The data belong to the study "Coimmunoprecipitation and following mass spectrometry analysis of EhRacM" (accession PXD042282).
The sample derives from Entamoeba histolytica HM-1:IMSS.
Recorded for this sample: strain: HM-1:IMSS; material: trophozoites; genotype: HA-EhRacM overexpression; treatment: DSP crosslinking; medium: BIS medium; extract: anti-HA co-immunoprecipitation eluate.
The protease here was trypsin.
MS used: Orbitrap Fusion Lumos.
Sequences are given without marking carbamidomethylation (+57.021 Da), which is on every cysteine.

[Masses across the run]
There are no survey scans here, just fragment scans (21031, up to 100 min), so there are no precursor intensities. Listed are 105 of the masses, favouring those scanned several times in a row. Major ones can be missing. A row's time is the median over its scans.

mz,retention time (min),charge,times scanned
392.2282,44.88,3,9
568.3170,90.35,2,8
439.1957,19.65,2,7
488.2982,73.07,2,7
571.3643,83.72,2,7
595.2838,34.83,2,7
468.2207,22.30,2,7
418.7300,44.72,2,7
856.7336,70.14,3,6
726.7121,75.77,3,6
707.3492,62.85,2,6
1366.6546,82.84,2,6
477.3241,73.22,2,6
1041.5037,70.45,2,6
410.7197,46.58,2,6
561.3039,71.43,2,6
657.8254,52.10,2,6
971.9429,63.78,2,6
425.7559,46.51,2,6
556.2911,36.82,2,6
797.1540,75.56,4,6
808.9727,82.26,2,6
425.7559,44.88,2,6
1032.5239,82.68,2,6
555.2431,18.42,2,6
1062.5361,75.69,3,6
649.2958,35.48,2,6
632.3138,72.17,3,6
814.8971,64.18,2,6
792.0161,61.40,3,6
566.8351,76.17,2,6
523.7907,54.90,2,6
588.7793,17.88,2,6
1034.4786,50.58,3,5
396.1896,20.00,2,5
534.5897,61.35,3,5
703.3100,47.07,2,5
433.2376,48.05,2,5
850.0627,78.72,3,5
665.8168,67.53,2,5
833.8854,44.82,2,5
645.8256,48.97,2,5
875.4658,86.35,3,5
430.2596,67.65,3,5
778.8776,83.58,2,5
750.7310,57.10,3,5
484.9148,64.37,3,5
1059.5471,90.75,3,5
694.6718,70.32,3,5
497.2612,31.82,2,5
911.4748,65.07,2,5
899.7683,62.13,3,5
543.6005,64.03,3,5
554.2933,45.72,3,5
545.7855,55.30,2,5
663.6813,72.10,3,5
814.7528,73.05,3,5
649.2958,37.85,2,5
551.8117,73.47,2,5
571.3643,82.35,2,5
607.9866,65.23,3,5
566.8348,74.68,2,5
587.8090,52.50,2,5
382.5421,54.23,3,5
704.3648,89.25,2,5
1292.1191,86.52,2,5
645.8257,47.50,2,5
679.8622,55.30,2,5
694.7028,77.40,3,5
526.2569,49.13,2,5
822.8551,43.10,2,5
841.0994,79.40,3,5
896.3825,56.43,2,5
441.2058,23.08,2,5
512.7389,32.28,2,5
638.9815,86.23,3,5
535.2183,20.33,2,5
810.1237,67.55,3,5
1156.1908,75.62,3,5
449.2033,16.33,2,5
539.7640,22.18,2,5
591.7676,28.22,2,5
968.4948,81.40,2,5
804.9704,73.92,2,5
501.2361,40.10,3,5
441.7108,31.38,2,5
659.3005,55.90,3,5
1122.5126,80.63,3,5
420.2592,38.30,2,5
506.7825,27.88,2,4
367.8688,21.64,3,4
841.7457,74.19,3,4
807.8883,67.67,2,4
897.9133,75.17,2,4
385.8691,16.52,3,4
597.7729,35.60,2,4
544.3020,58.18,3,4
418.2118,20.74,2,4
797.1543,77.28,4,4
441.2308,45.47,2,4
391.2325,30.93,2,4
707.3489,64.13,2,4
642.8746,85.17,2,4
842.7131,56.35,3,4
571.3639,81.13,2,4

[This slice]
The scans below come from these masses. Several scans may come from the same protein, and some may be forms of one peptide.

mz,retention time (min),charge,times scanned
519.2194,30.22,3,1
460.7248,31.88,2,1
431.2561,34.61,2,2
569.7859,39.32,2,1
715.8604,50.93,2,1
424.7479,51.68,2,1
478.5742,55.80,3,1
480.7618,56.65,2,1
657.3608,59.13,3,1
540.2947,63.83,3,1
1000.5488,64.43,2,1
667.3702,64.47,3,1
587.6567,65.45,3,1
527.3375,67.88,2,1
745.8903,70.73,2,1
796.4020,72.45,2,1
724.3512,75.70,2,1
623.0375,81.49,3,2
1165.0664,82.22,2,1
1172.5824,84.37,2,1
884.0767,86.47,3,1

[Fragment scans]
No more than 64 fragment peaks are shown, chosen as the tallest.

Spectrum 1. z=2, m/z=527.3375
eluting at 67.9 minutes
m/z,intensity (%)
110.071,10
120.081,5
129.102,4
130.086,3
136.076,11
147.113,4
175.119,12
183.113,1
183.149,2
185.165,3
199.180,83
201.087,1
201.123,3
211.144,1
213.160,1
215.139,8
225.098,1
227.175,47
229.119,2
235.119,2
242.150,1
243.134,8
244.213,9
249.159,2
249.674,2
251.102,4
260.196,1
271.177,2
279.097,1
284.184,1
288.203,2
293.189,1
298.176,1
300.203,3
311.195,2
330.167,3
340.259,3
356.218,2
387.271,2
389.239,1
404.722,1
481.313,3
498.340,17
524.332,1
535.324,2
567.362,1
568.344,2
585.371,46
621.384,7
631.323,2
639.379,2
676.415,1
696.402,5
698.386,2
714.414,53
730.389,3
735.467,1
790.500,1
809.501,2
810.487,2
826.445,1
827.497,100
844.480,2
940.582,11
Ions assigned: {"y1 +R": 175.119, "y2 +I": 288.203, "y4 +PI": 498.340, "y4 2+": 249.674, "y5 +S": 585.371, "y5 2+": 293.189, "y6 +E": 714.414, "y7 +L": 827.497, "y8 +L": 940.582, "b2 +LL": 227.175, "b3 +L": 340.259, "y2-NH3": 271.177, "y4-NH3": 481.313, "y5-H2O": 567.362, "y5-NH3": 568.344, "y5-H2O 2+": 284.184, "y6-H2O": 696.402, "a2": 199.180, "PI-CO internal": 183.149, "PI internal": 211.144, "LE-CO internal": 215.139, "LE internal": 243.134, "SPI internal": 298.176, "LES internal": 330.167, "LLE internal": 356.218}
Plausible peptides:
1) LLLESPIIR: near certain, 99%

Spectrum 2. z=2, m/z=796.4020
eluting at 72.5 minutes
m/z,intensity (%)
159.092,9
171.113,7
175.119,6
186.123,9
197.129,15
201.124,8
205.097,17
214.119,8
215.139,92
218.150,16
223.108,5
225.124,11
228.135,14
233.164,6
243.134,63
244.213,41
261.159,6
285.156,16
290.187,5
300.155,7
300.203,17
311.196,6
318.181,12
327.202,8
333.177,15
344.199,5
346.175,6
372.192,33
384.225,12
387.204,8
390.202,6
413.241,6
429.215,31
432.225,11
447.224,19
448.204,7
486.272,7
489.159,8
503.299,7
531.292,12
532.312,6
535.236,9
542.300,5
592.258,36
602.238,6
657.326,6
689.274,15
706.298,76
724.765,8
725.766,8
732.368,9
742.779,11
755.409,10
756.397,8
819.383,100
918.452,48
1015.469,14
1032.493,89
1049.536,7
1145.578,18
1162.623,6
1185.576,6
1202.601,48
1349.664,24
Ions assigned: {"y2 +AK": 218.150, "y3 +D": 333.177, "y4 +D": 448.204, "y5 +S": 535.236, "y6 +G": 592.258, "y7 +N": 706.298, "y8 +I": 819.383, "y9 +V": 918.452, "y10 +N": 1032.493, "y11 +L": 1145.578, "y12 +G": 1202.601, "y13 +F": 1349.664, "b2 +EL": 243.134, "b3 +F": 390.202, "b4 +G": 447.224, "y2-NH3": 201.124, "y7-NH3": 689.274, "y10-NH3": 1015.469, "y12-NH3": 1185.576, "b2-H2O": 225.124, "b3-H2O": 372.192, "b4-H2O": 429.215, "b5-H2O": 542.300, "b6-NH3": 657.326, "b7-H2O": 755.409, "b7-NH3": 756.397, "a2": 215.139, "GL internal": 171.113, "NV-CO internal": 186.123, "FG internal": 205.097, "NV internal": 214.119, "LN internal": 228.135, "LF-CO internal": 233.164, "LF internal": 261.159, "GLN internal": 285.156, "LFG internal": 318.181, "LNV internal": 327.202, "GLNV internal": 384.225, "FGLN internal": 432.225}
Plausible peptides:
1) ELFGLNVINGSDDAK: near certain, 99%

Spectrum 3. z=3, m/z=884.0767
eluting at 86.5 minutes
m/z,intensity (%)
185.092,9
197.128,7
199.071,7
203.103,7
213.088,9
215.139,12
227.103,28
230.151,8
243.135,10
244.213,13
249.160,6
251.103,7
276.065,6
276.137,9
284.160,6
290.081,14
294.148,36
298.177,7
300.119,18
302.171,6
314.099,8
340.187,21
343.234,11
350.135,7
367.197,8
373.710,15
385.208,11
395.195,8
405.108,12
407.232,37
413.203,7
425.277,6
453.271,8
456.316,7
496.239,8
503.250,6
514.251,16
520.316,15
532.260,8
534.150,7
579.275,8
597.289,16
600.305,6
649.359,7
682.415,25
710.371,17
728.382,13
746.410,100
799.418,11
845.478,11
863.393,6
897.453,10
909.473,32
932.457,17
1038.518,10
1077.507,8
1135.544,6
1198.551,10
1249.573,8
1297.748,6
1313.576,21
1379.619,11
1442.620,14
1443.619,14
Ions assigned: {"y2 +M[+15.9949]K": 294.148, "y3 +I": 407.232, "y4 +I": 520.316, "y5 +E": 649.359, "y6 +P": 746.410, "y6 2+": 373.710, "y7 +Y": 909.473, "y8 +E": 1038.518, "y9 +C": 1198.551, "y10 +D": 1313.576, "y11 +E": 1442.620, "b5": 532.260, "b9": 932.457, "y2-CH4SO": 230.151, "y2-H2O": 276.137, "y3-CH4SO": 343.234, "y4-CH4SO": 456.316, "y6-CH4SO": 682.415, "y7-CH4SO": 845.478, "y10-CH4SO": 1249.573, "b2-H2O": 213.088, "b3-H2O": 300.119, "b4-H2O": 413.203, "b5-H2O": 514.251, "b7-H2O": 728.382, "b8-H2O": 799.418, "b10-H2O": 1077.507, "a2": 203.103, "LT-H2O internal": 197.128, "LT internal": 215.139, "PE internal": 227.103, "IE internal": 243.135, "DC internal": 276.065, "TSL-H2O internal": 284.160, "CE internal": 290.081, "TSL internal": 302.171, "PEI internal": 340.187, "ADY internal": 350.135, "EDC internal": 405.108, "PEII internal": 453.271, "YPEI internal": 503.250, "EDCE internal": 534.150, "PEIIM[+15.9949] internal": 600.305, "y11 iso1": 1443.619}
Plausible peptides:
1) ETSLTTLADYIEDCEYPEIIM[+15.9949]K: near certain, 99%

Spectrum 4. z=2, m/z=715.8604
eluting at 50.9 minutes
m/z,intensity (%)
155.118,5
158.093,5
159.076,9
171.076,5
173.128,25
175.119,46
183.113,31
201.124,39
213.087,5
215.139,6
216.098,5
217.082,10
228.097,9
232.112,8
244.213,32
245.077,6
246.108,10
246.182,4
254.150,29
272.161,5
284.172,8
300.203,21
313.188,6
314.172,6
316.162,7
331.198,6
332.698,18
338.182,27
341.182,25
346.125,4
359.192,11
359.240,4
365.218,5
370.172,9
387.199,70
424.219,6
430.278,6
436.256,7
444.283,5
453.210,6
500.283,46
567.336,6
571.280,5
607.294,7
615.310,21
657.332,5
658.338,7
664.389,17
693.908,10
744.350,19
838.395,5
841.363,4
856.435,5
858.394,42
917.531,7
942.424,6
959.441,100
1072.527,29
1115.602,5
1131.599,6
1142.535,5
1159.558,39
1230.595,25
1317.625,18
Ions assigned: {"y1 +R": 175.119, "y3 +PD": 387.199, "y4 +I": 500.283, "y5 +D": 615.310, "y6 +E": 744.350, "y7 +N": 858.394, "y8 +T": 959.441, "y9 +L": 1072.527, "y10 +S": 1159.558, "y11 +A": 1230.595, "y12 +S": 1317.625, "b2 +LS": 201.124, "b3 +A": 272.161, "b4 +S": 359.192, "y1-NH3": 158.093, "y3-NH3": 370.172, "y7-NH3": 841.363, "y8-NH3": 942.424, "y10-NH3": 1142.535, "y10-H2O 2+": 571.280, "y11-NH3 2+": 607.294, "b2-H2O": 183.113, "b3-H2O": 254.150, "b4-H2O": 341.182, "a2": 173.128, "a4": 331.198, "SA internal": 159.076, "PD internal": 213.087, "LT internal": 215.139, "TN internal": 216.098, "ED-CO internal": 217.082, "SAS-H2O internal": 228.097, "ED internal": 245.077, "SAS internal": 246.108}
Plausible peptides:
1) LSASLTNEDIPDR: near certain, 99%

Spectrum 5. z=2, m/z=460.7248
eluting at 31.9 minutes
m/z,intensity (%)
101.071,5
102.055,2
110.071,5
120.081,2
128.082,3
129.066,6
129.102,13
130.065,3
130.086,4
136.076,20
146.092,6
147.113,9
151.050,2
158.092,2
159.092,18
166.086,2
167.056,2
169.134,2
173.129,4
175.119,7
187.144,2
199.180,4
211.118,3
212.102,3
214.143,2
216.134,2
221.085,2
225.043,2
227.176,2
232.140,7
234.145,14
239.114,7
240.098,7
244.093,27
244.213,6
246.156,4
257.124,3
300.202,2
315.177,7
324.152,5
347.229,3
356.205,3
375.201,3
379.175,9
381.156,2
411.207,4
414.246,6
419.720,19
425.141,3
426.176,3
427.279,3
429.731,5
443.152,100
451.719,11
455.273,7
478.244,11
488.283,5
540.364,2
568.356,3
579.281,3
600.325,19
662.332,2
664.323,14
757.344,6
Ions assigned: {"y1 +R": 175.119, "y2 +G": 232.140, "y3 +M[+15.9949]": 379.175, "y4 +V": 478.244, "y5 +W": 664.323, "b2 +QQ": 257.124, "y1-NH3": 158.092, "y3-CH4SO": 315.177, "y4-CH4SO": 414.246, "y5-CH4SO": 600.325, "y5-NH3 2+": 324.152, "b2-H2O": 239.114, "b2-NH3": 240.098, "b3-NH3": 426.176, "a1": 101.071, "precursor-H2O 2+": 451.719, "immonium W": 159.092}
Plausible peptides:
1) QQWVM[+15.9949]GR: near certain, 99%

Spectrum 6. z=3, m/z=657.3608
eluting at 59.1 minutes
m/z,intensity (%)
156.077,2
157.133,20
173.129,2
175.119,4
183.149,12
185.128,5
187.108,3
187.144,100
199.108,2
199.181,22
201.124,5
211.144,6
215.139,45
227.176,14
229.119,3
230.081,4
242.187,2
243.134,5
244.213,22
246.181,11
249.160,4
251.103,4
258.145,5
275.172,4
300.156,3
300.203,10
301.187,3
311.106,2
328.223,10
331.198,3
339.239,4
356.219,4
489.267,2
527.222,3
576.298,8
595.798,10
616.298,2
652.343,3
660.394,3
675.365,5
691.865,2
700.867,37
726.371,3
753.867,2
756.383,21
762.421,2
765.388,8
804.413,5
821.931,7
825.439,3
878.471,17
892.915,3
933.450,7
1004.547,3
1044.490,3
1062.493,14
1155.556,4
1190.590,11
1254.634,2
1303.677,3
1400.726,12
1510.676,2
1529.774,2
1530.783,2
Ions assigned: {"y2 +VK": 246.181, "y4 +NE": 489.267, "y5 +S": 576.298, "y6 +V": 675.365, "y7 +E": 804.413, "y8 +E": 933.450, "y9 +E": 1062.493, "y10 +K": 1190.590, "y10 2+": 595.798, "y11 +I": 1303.677, "y11 2+": 652.343, "y12 +P": 1400.726, "y12 2+": 700.867, "y13 +E": 1529.774, "y13 2+": 765.388, "y14 2+ +I": 821.931, "y15 2+ +I": 878.471, "b2 +TI": 215.139, "b3 +I": 328.223, "y9-H2O": 1044.490, "y12-H2O 2+": 691.865, "y13-H2O 2+": 756.383, "a2": 187.144, "PI-CO internal": 183.149, "VS internal": 187.108, "II-CO internal": 199.181, "EV-CO internal": 201.124, "PI internal": 211.144, "II internal": 227.176, "EV internal": 229.119, "IK internal": 242.187, "IE internal": 243.134, "KE internal": 258.145, "PIK internal": 339.239, "IIE internal": 356.219, "PIKEEE internal": 726.371, "y13 iso1": 1530.783}
Plausible peptides:
1) TIIIEPIKEEEVSNEVK: near certain, 99%

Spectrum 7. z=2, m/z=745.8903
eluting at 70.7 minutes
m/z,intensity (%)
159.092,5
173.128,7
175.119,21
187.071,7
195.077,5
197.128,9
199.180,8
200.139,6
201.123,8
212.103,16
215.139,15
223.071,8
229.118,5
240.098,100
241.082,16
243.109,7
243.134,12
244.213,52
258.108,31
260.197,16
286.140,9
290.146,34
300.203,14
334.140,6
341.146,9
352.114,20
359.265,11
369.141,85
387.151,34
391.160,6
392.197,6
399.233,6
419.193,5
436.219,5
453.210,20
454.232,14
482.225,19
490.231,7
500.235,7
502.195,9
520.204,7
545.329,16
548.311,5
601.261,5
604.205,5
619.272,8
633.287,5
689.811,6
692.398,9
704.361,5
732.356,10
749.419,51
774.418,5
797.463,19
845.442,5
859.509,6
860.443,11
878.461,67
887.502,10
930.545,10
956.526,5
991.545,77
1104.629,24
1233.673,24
Ions assigned: {"y2 +IK": 260.197, "y3 +V": 359.265, "y5 +GE": 545.329, "y6 +F": 692.398, "y7 +G": 749.419, "y8 +E": 878.461, "y9 +I": 991.545, "y10 +I": 1104.629, "y11 +E": 1233.673, "b2 +EQ": 258.108, "b3 +E": 387.151, "b4 +I": 500.235, "y8-H2O": 860.443, "b2-H2O": 240.098, "b2-NH3": 241.082, "b3-H2O": 369.141, "b4-H2O": 482.225, "EG internal": 187.071, "EV-CO internal": 201.123, "EI-CO internal": 215.139, "EV internal": 229.118, "EI internal": 243.134, "GEV internal": 286.140, "EGF internal": 334.140, "EGFG internal": 391.160}
Plausible peptides:
1) EQEIIEGFGEVIK: near certain, 99%

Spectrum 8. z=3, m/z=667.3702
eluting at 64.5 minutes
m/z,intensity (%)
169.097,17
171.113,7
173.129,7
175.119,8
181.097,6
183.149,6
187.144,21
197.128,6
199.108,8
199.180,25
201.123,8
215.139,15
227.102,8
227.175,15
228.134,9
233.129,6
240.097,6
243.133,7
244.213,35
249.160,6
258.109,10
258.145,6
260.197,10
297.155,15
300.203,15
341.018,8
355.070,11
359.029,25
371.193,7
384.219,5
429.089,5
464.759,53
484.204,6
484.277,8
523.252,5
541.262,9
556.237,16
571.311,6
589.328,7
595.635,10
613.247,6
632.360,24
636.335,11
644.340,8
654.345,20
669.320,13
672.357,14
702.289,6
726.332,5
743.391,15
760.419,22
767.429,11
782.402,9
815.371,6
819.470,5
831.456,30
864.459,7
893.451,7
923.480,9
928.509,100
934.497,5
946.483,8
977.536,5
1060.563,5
Ions assigned: {"y2 +IK": 260.197, "y3 2+ +I": 187.144, "y6 +GSD": 632.360, "y7 +Q": 760.419, "y8 +A": 831.456, "y9 +P": 928.509, "y9 2+": 464.759, "b2 +II": 227.175, "b4 +EQ": 484.277, "b5 +S": 571.311, "b6 +T": 672.357, "y7-NH3": 743.391, "b6-H2O": 654.345, "b7-H2O": 767.429, "a2": 199.180, "PA internal": 169.097, "IS-CO internal": 173.129, "TI-H2O internal": 197.128, "IS internal": 201.123, "TI internal": 215.139, "EQ-H2O internal": 240.097, "IE internal": 243.133, "EQ internal": 258.109, "PAQ internal": 297.155, "IEQ internal": 371.193, "PAQGSD internal": 556.237}
Plausible peptides:
1) IIEQSTISSLPAQGSDIIK: near certain, 99%

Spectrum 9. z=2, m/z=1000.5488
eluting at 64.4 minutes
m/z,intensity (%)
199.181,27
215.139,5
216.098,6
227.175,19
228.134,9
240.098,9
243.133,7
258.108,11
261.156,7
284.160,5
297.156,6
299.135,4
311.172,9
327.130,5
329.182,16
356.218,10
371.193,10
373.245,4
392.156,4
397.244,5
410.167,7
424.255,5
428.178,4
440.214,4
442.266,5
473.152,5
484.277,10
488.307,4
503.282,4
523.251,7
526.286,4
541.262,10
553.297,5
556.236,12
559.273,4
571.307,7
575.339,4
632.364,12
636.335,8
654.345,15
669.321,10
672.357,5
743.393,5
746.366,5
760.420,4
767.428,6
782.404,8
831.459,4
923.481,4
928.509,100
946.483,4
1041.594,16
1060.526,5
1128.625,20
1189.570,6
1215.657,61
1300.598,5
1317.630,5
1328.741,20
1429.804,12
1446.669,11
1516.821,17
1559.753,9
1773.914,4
Same neutral mass as scan 8, at another charge and at about the same time. The peaks in common include scan 8's b2, b4, b5, b6, y6, y7, y8 and y9.
Ions assigned: {"y4": 488.307, "y5 +S": 575.339, "y6 +G": 632.364, "y7 +Q": 760.420, "y8 +A": 831.459, "y9 +P": 928.509, "y10 +L": 1041.594, "y11 +S": 1128.625, "y12 +S": 1215.657, "y13 +I": 1328.741, "y15 +ST": 1516.821, "y17 +EQ": 1773.914, "b2 +II": 227.175, "b3 +E": 356.218, "b4 +Q": 484.277, "b5 +S": 571.307, "b6 +T": 672.357, "y7-NH3": 743.393, "b5-H2O": 553.297, "b6-H2O": 654.345, "b7-H2O": 767.428, "a2": 199.181, "TI internal": 215.139, "QS internal": 216.098, "EQ-H2O internal": 240.098, "IE internal": 243.133, "EQ internal": 258.108, "PAQ internal": 297.156, "IEQ internal": 371.193, "PAQGSD internal": 556.236}
Plausible peptides:
1) IIEQSTISSLPAQGSDIIK: near certain, 99%

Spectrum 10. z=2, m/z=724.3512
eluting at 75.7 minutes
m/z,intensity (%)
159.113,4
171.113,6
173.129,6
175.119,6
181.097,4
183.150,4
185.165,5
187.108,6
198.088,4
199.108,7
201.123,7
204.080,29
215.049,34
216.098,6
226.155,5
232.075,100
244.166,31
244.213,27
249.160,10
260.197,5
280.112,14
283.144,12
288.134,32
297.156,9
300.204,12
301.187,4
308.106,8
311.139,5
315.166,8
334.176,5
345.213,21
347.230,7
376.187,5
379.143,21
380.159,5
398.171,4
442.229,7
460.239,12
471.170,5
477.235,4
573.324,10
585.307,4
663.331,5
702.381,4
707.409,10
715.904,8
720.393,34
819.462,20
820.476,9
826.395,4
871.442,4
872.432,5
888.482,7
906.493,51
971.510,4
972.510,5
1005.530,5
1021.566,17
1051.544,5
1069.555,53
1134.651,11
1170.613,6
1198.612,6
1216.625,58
Ions assigned: {"y2 +PK": 244.166, "y3 +T": 345.213, "y4 +D": 460.239, "y5 +L": 573.324, "y6 +F": 720.393, "y7 +V": 819.462, "y8 +S": 906.493, "y9 +Y": 1069.555, "y10 +F": 1216.625, "b2 +AC": 232.075, "b3 +F": 379.143, "y2-H2O": 226.155, "y4-H2O": 442.229, "y6-H2O": 702.381, "y8-H2O": 888.482, "y9-H2O": 1051.544, "y10-H2O": 1198.612, "a2": 204.080, "SV-CO internal": 159.113, "TP-CO internal": 171.113, "TP-H2O internal": 181.097, "SV internal": 187.108, "TP internal": 199.108, "CF-CO internal": 280.112, "FY-CO internal": 283.144, "CF internal": 308.106, "FY internal": 311.139, "SVF internal": 334.176, "FLD internal": 376.187, "FYS-H2O internal": 380.159, "FYS internal": 398.171, "CFY internal": 471.170, "FLDT internal": 477.235}
Plausible peptides:
1) ACFYSVFLDTPK: near certain, 99%
Another precursor seems to contribute: QSVINSLGGFVSLK, 2+, precursor 724.91. Ions: b2 216.098, y2 260.197, b3 315.166, y3 347.230, y7 707.409, y10 1021.566, y11 1134.651

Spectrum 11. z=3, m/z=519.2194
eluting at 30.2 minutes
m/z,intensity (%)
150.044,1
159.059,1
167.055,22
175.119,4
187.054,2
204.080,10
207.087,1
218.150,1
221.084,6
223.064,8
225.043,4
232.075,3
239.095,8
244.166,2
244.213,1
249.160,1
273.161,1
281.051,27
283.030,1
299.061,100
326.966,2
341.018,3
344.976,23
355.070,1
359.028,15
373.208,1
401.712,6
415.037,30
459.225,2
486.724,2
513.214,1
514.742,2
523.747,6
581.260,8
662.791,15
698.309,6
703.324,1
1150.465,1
Ions assigned: {"y1 +R": 175.119, "y4 2+ +VRD": 273.161, "y6 2+ +QE": 401.712, "y7 2+ +D": 459.225, "y8 2+ +E": 523.747, "y9 2+ +D": 581.260, "y10 2+ +Y": 662.791, "y11 2+ +A": 698.309, "b2 +CA": 232.075, "y8-H2O 2+": 514.742, "a2": 204.080, "precursor-H2O 3+": 513.214}
Plausible peptides:
1) CAYDEDQEVRDR: near certain, 99%

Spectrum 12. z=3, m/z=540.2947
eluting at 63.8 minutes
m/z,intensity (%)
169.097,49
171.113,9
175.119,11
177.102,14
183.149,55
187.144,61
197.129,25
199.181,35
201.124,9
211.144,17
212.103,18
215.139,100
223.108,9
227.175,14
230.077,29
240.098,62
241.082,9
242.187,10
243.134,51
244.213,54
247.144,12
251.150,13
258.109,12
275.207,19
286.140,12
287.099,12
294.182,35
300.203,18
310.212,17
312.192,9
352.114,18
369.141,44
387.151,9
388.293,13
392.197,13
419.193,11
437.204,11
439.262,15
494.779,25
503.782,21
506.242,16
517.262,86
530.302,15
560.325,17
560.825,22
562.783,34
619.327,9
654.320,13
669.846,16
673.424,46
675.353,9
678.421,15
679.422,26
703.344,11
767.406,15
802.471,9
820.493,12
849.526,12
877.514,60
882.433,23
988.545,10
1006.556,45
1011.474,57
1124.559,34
Against scan 7, the neutral mass is about 128.10 Da heavier. Shared peaks include that scan's b2 and b3. Shifted by that mass: scan 7's y2 to 388.293 (y3 here), y5 to 673.424 (y6 here), y6 to 820.493 (y7 here), y7 to 877.514 (y8 here), y8 to 1006.556 (y9 here).
Ions assigned: {"y2 +KK": 275.207, "y3 +I": 388.293, "y6 +GEV": 673.424, "y7 +F": 820.493, "y8 +G": 877.514, "y8 2+": 439.262, "y9 +E": 1006.556, "y9 2+": 503.782, "y10 2+ +I": 560.325, "b2 +EQ": 258.109, "b3 +E": 387.151, "y9-H2O": 988.545, "y9-H2O 2+": 494.779, "b2-H2O": 240.098, "b2-NH3": 241.082, "b3-H2O": 369.141, "GEV internal": 286.140, "y10 2+ iso1": 560.825}
Plausible peptides:
1) EQEIIEGFGEVIKK: near certain, 99%

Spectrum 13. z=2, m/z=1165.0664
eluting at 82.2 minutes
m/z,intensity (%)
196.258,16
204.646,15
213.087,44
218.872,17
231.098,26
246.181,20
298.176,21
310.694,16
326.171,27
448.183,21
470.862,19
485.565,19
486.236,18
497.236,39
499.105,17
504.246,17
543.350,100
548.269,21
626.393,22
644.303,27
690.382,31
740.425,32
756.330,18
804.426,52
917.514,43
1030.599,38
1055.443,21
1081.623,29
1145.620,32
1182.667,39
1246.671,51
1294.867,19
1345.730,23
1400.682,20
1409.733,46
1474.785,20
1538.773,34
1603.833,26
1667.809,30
Ions assigned: {"y2 +VK": 246.181, "y5 +PSL": 543.350, "y6 +M[+15.9949]": 690.382, "y7 +N": 804.426, "y8 +L": 917.514, "y9 +L": 1030.599, "y10 +D": 1145.620, "y11 +T": 1246.671, "y12 +Y": 1409.733, "y13 +E": 1538.773, "y14 +E": 1667.809, "b2 +ET": 231.098, "y7-CH4SO": 740.425, "y10-CH4SO": 1081.623, "y11-CH4SO": 1182.667, "y12-CH4SO": 1345.730, "y13-CH4SO": 1474.785, "b2-H2O": 213.087, "b3-H2O": 326.171, "b5-H2O": 497.236, "b6-H2O": 644.303, "PSL internal": 298.176, "NGFE internal": 448.183}
Plausible peptides:
1) ETINGFEEYTDLLNM[+15.9949]PSLVK: near certain, 99%

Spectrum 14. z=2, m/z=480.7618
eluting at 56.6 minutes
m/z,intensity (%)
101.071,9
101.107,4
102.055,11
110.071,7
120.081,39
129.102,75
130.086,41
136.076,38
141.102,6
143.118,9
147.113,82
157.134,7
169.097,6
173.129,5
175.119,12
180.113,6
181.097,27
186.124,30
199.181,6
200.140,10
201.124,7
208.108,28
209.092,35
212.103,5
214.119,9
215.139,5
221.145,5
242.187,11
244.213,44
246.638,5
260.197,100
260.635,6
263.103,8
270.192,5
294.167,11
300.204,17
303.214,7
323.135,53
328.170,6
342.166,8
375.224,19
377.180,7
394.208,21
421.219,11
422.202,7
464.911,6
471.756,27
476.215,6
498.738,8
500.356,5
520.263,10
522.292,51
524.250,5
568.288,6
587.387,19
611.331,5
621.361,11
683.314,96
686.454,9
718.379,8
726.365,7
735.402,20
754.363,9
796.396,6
Ions assigned: {"y1 +K": 147.113, "y2 +L": 260.197, "y3 +D": 375.224, "y4 +F": 522.292, "y5 +V": 621.361, "y6 +N": 735.402, "y1-H2O": 129.102, "y1-NH3": 130.086, "y2-H2O": 242.187, "y6-NH3": 718.379, "b2-H2O": 208.108, "b2-NH3": 209.092, "b3-NH3": 323.135, "b4-H2O": 421.219, "b4-NH3": 422.202, "b5-H2O": 568.288, "b6-H2O": 683.314, "b7-H2O": 796.396, "a1": 101.071, "precursor-H2O 2+": 471.756, "NV-CO internal": 186.124, "PN internal": 212.103, "NV internal": 214.119, "FD internal": 263.103, "NVFD internal": 476.215, "immonium K": 101.107, "immonium F": 120.081}
Plausible peptides:
1) QPNVFDLK: near certain, 99%

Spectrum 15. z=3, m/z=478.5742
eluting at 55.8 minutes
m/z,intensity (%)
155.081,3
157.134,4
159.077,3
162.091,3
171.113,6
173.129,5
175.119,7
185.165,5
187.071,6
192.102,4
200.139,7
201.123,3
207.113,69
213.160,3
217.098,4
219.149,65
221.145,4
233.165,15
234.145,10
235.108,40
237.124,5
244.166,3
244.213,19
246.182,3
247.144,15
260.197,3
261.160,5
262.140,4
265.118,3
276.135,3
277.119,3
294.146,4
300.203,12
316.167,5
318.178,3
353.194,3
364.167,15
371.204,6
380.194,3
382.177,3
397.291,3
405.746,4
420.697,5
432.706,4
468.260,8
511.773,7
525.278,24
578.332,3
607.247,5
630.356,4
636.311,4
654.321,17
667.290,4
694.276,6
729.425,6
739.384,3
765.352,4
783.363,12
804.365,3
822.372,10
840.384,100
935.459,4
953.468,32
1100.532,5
Ions assigned: {"y2 +SK": 234.145, "y3 +H": 371.204, "y4 +P": 468.260, "y5 +G": 525.278, "y6 +E": 654.321, "y7 +E": 783.363, "y8 +G": 840.384, "y8 2+": 420.697, "y9 +I": 953.468, "y10 +F": 1100.532, "b2 +VF": 247.144, "y3-H2O": 353.194, "y6-H2O": 636.311, "y7-H2O": 765.352, "y8-H2O": 822.372, "y9-H2O": 935.459, "b3-H2O": 316.167, "a2": 219.149, "GP internal": 155.081, "GE-CO internal": 159.077, "IG internal": 171.113, "GE internal": 187.071, "FS-CO internal": 207.113, "FS-H2O internal": 217.098, "FI-CO internal": 233.165, "FS internal": 235.108, "FI internal": 261.160, "FSF-H2O internal": 364.167, "FSF internal": 382.177}
Plausible peptides:
1) VFSFIGEEGPHSK: near certain, 99%

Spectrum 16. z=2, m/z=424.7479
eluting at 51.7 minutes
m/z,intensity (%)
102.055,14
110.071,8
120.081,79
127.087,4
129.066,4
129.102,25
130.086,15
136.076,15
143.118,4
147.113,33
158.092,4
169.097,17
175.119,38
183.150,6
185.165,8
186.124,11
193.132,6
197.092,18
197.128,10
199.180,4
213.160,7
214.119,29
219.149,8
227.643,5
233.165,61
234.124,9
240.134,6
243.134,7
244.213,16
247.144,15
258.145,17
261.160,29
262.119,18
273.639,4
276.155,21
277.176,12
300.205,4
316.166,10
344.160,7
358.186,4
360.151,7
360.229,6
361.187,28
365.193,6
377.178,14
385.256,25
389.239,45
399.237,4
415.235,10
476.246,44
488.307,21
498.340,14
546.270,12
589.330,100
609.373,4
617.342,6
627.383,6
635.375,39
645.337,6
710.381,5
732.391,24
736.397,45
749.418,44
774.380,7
Ions assigned: {"y1 +K": 147.113, "y2 +E": 276.155, "y3 +L": 389.239, "y4 +V": 488.307, "y5 +F": 635.375, "y6 +N": 749.418, "b2 +VN": 214.119, "b3 +F": 361.187, "y1-H2O": 129.102, "y1-NH3": 130.086, "y2-H2O": 258.145, "y6-NH3": 732.391, "b2-NH3": 197.092, "b3-NH3": 344.160, "a2": 186.124, "FVL internal": 360.229, "immonium E": 102.055, "immonium F": 120.081}
Plausible peptides:
1) VNFVLEK: near certain, 99%

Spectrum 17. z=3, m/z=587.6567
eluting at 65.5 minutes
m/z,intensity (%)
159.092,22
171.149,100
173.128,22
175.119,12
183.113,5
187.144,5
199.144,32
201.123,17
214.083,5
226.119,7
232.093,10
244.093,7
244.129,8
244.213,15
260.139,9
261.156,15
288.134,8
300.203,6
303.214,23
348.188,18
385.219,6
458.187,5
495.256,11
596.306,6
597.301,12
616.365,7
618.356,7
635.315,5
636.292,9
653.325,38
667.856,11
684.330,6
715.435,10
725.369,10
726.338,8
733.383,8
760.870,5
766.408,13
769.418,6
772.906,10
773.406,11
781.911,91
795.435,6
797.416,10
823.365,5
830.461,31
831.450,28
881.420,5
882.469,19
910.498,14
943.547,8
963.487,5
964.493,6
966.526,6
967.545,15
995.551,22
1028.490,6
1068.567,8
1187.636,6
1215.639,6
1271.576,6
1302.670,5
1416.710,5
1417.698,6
Ions assigned: {"y2 +NK": 261.156, "y3 +S": 348.188, "y4 +F": 495.256, "y5 +T": 596.306, "y6 +G": 653.325, "y7 +I": 766.408, "y9 +SL": 966.526, "y12 2+ +RPD": 667.856, "y13 2+ +D": 725.369, "y14 2+ +L": 781.911, "y15 2+ +V": 831.450, "b2 +VV": 199.144, "b7": 795.435, "b8 +S": 882.469, "b9 +L": 995.551, "y2-NH3": 244.129, "y6-H2O": 635.315, "y6-NH3": 636.292, "y14-H2O 2+": 772.906, "y14-NH3 2+": 773.406, "a2": 171.149, "SL-CO internal": 173.128, "SL-H2O internal": 183.113, "SL internal": 201.123, "LDR internal": 385.219}
Plausible peptides:
1) VVLDRPDSLIGTFSNK: near certain, 99%

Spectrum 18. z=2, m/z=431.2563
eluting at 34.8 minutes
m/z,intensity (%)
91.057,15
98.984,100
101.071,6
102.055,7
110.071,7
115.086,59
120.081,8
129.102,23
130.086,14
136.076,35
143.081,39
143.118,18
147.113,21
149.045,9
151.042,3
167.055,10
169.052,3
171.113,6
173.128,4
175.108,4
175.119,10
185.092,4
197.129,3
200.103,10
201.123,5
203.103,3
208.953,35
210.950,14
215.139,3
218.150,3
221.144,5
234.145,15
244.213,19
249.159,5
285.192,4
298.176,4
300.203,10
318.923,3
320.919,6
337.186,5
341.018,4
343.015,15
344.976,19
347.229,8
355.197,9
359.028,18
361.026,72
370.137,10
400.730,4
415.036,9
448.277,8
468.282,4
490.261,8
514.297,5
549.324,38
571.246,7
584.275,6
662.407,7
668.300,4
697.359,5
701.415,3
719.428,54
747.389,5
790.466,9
Ions assigned: {"y1 +K": 147.113, "y2 +S": 234.145, "y3 +L": 347.229, "y4 +T": 448.277, "y5 +T": 549.324, "y6 +I": 662.407, "y7 +G": 719.428, "y8 +A": 790.466, "b2 +AA": 143.081, "b3 +G": 200.103, "y1-H2O": 129.102, "y1-NH3": 130.086, "y7-H2O": 701.415, "a2": 115.086}
Plausible peptides:
1) AAGITTLSK: near certain, 99%

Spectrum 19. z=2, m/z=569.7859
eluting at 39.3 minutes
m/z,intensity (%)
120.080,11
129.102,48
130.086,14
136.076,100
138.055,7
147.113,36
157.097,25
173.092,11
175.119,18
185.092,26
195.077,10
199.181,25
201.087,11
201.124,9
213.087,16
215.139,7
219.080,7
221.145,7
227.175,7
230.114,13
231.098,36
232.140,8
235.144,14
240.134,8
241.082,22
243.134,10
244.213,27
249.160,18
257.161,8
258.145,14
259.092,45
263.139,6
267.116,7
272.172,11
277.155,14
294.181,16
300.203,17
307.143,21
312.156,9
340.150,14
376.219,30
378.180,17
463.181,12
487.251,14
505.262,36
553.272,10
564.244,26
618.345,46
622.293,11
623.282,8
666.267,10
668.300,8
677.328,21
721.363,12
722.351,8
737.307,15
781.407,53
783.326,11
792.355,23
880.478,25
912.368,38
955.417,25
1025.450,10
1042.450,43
Ions assigned: {"y1 +K": 147.113, "y3 +TQ": 376.219, "y4 +E": 505.262, "y5 +L": 618.345, "y6 +Y": 781.407, "y7 +V": 880.478, "b2 +EE": 259.092, "y1-H2O": 129.102, "y1-NH3": 130.086, "y2-H2O": 257.161, "y2-NH3": 258.145, "y4-H2O": 487.251, "b2-H2O": 241.082, "b3-H2O": 340.150, "a2": 231.098, "immonium Y": 136.076}
Plausible peptides:
1) EEVYLETQK: near certain, 99%

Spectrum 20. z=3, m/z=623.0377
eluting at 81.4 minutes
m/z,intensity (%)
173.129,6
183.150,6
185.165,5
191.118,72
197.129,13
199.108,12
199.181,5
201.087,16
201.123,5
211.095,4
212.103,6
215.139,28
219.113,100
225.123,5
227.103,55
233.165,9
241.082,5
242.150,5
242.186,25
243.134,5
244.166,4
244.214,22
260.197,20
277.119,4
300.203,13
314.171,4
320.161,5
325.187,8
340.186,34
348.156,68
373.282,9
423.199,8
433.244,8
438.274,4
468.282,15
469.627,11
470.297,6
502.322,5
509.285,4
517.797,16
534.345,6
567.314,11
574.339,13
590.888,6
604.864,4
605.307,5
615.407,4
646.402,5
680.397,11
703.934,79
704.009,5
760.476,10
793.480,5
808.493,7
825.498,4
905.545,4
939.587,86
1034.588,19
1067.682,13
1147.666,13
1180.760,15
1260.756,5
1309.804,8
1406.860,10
Ions assigned: {"y2 +LK": 260.197, "y3 +I": 373.282, "y4 +E": 502.322, "y5 +I": 615.407, "y8 +PNI": 939.587, "y8 2+": 470.297, "y9 +K": 1067.682, "y9 2+": 534.345, "y10 +L": 1180.760, "y10 2+": 590.888, "y11 +E": 1309.804, "y12 +P": 1406.860, "y12 2+": 703.934, "y13 2+ +I": 760.476, "b2 +FA": 219.113, "b3 +E": 348.156, "y2-H2O": 242.186, "y11-H2O 2+": 646.402, "a2": 191.118, "a3": 320.161, "PE-CO internal": 199.108, "AE internal": 201.087, "PN internal": 212.103, "EI-CO internal": 215.139, "EI-H2O internal": 225.123, "PE internal": 227.103, "EI internal": 243.134, "AEI internal": 314.171, "PNI internal": 325.187, "EIP internal": 340.186, "PNII internal": 438.274, "PELK internal": 468.282, "PNIIE internal": 567.314, "PNIIEI internal": 680.397}
Plausible peptides:
1) FAEIPELKPNIIEILK: near certain, 99%

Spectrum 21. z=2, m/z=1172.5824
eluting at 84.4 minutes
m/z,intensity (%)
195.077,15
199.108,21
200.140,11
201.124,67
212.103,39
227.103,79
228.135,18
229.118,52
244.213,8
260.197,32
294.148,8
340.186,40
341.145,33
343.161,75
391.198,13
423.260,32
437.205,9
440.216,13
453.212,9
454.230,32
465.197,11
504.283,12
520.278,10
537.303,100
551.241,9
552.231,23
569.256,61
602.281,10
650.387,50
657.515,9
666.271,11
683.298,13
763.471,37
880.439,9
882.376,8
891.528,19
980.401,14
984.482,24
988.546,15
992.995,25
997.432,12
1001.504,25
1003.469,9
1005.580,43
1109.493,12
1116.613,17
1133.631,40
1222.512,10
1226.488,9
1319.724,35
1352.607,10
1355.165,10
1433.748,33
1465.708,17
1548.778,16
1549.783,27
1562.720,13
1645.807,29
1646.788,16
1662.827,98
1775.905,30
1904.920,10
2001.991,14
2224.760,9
Ions assigned: {"y2 +IK": 260.197, "y3 +Y": 423.260, "y4 +N": 537.303, "y5 +I": 650.387, "y6 +L": 763.471, "y7 +Q": 891.528, "y8 +N": 1005.580, "y9 +Q": 1133.631, "y11 +NW": 1433.748, "y12 +D": 1548.778, "y13 +N": 1662.827, "y14 +I": 1775.905, "y16 +PE": 2001.991, "y16 2+": 1001.504, "b2 +DI": 229.118, "b3 +N": 343.161, "b4 +P": 440.216, "b5 +E": 569.256, "y4-NH3": 520.278, "y8-NH3": 988.546, "y9-NH3": 1116.613, "y13-NH3": 1645.807, "y16-NH3 2+": 992.995, "b5-H2O": 551.241, "b5-NH3": 552.231, "a2": 201.124, "PE-CO internal": 199.108, "IN-CO internal": 200.140, "NP internal": 212.103, "PE internal": 227.103, "IN internal": 228.135, "PEI internal": 340.186, "NPE internal": 341.145, "INY internal": 391.198, "INPE internal": 454.230, "LINY internal": 504.283, "PEINDN internal": 683.298, "y12 iso1": 1549.783}
Plausible peptides:
1) DINPEINDNWQNQLINYIK: near certain, 99%

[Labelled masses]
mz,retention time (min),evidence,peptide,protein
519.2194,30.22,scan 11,CAYDEDQEVRDR,Coatomer subunit gamma (A0A8U0WPW7)
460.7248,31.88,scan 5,QQWVM[+15.9949]GR,"Signal recognition particle 19 kDa protein, putative (C4M2Q0)"
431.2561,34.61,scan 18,AAGITTLSK,Coatomer subunit gamma (A0A8U0WPW7)
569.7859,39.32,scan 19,EEVYLETQK,Uncharacterized protein (C4M808)
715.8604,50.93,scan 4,LSASLTNEDIPDR,Uncharacterized protein (C4M808)
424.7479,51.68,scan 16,VNFVLEK,"Signal recognition particle 19 kDa protein, putative (C4M2Q0)"
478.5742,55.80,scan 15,VFSFIGEEGPHSK,Coatomer subunit gamma (A0A8U0WPW7)
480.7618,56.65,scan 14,QPNVFDLK,"Signal recognition particle 19 kDa protein, putative (C4M2Q0)"
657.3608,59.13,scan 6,TIIIEPIKEEEVSNEVK,Coatomer subunit gamma (A0A8U0WPW7)
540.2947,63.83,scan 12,EQEIIEGFGEVIKK,Coatomer subunit gamma (A0A8U0WPW7)
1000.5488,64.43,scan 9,IIEQSTISSLPAQGSDIIK,Coatomer subunit gamma (A0A8U0WPW7)
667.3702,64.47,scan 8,IIEQSTISSLPAQGSDIIK,Coatomer subunit gamma (A0A8U0WPW7)
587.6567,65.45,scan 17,VVLDRPDSLIGTFSNK,Coatomer subunit gamma (A0A8U0WPW7)
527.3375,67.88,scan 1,LLLESPIIR,Coatomer subunit gamma (A0A8U0WPW7)
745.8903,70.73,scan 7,EQEIIEGFGEVIK,Coatomer subunit gamma (A0A8U0WPW7)
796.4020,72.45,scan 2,ELFGLNVINGSDDAK,Coatomer subunit gamma (A0A8U0WPW7)
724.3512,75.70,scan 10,ACFYSVFLDTPK,Coatomer subunit gamma (A0A8U0WPW7)
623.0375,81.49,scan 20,FAEIPELKPNIIEILK,Coatomer subunit gamma (A0A8U0WPW7)
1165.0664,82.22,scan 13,ETINGFEEYTDLLNM[+15.9949]PSLVK,Uncharacterized protein (C4M808)
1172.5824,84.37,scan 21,DINPEINDNWQNQLINYIK,Uncharacterized protein (C4M808)
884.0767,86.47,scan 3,ETSLTTLADYIEDCEYPEIIM[+15.9949]K,Coatomer subunit gamma (A0A8U0WPW7)

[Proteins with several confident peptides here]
- Scans 1, 2, 3, 6, 7, 8, 9, 10, 11, 12, 15, 17, 18 and 20: 13 peptides of Coatomer subunit gamma (EHI_040700, A0A8U0WPW7). These scans cover residues 434-468, 481-514, 516-539, 579-595, 597-610, 666-700 and 774-788 of its 844 residues.
- Scans 4, 13, 19 and 21: 4 peptides of Uncharacterized protein (EHI_143620, C4M808). These scans cover residues 137-156, 335-353, 416-428 and 563-571 of its 1065 residues.
- Scans 5, 14 and 16: 3 peptides of Signal recognition particle 19 kDa protein, putative (EHI_006160, C4M2Q0). These scans cover residues 40-47, 55-61 and 67-73 of its 122 residues.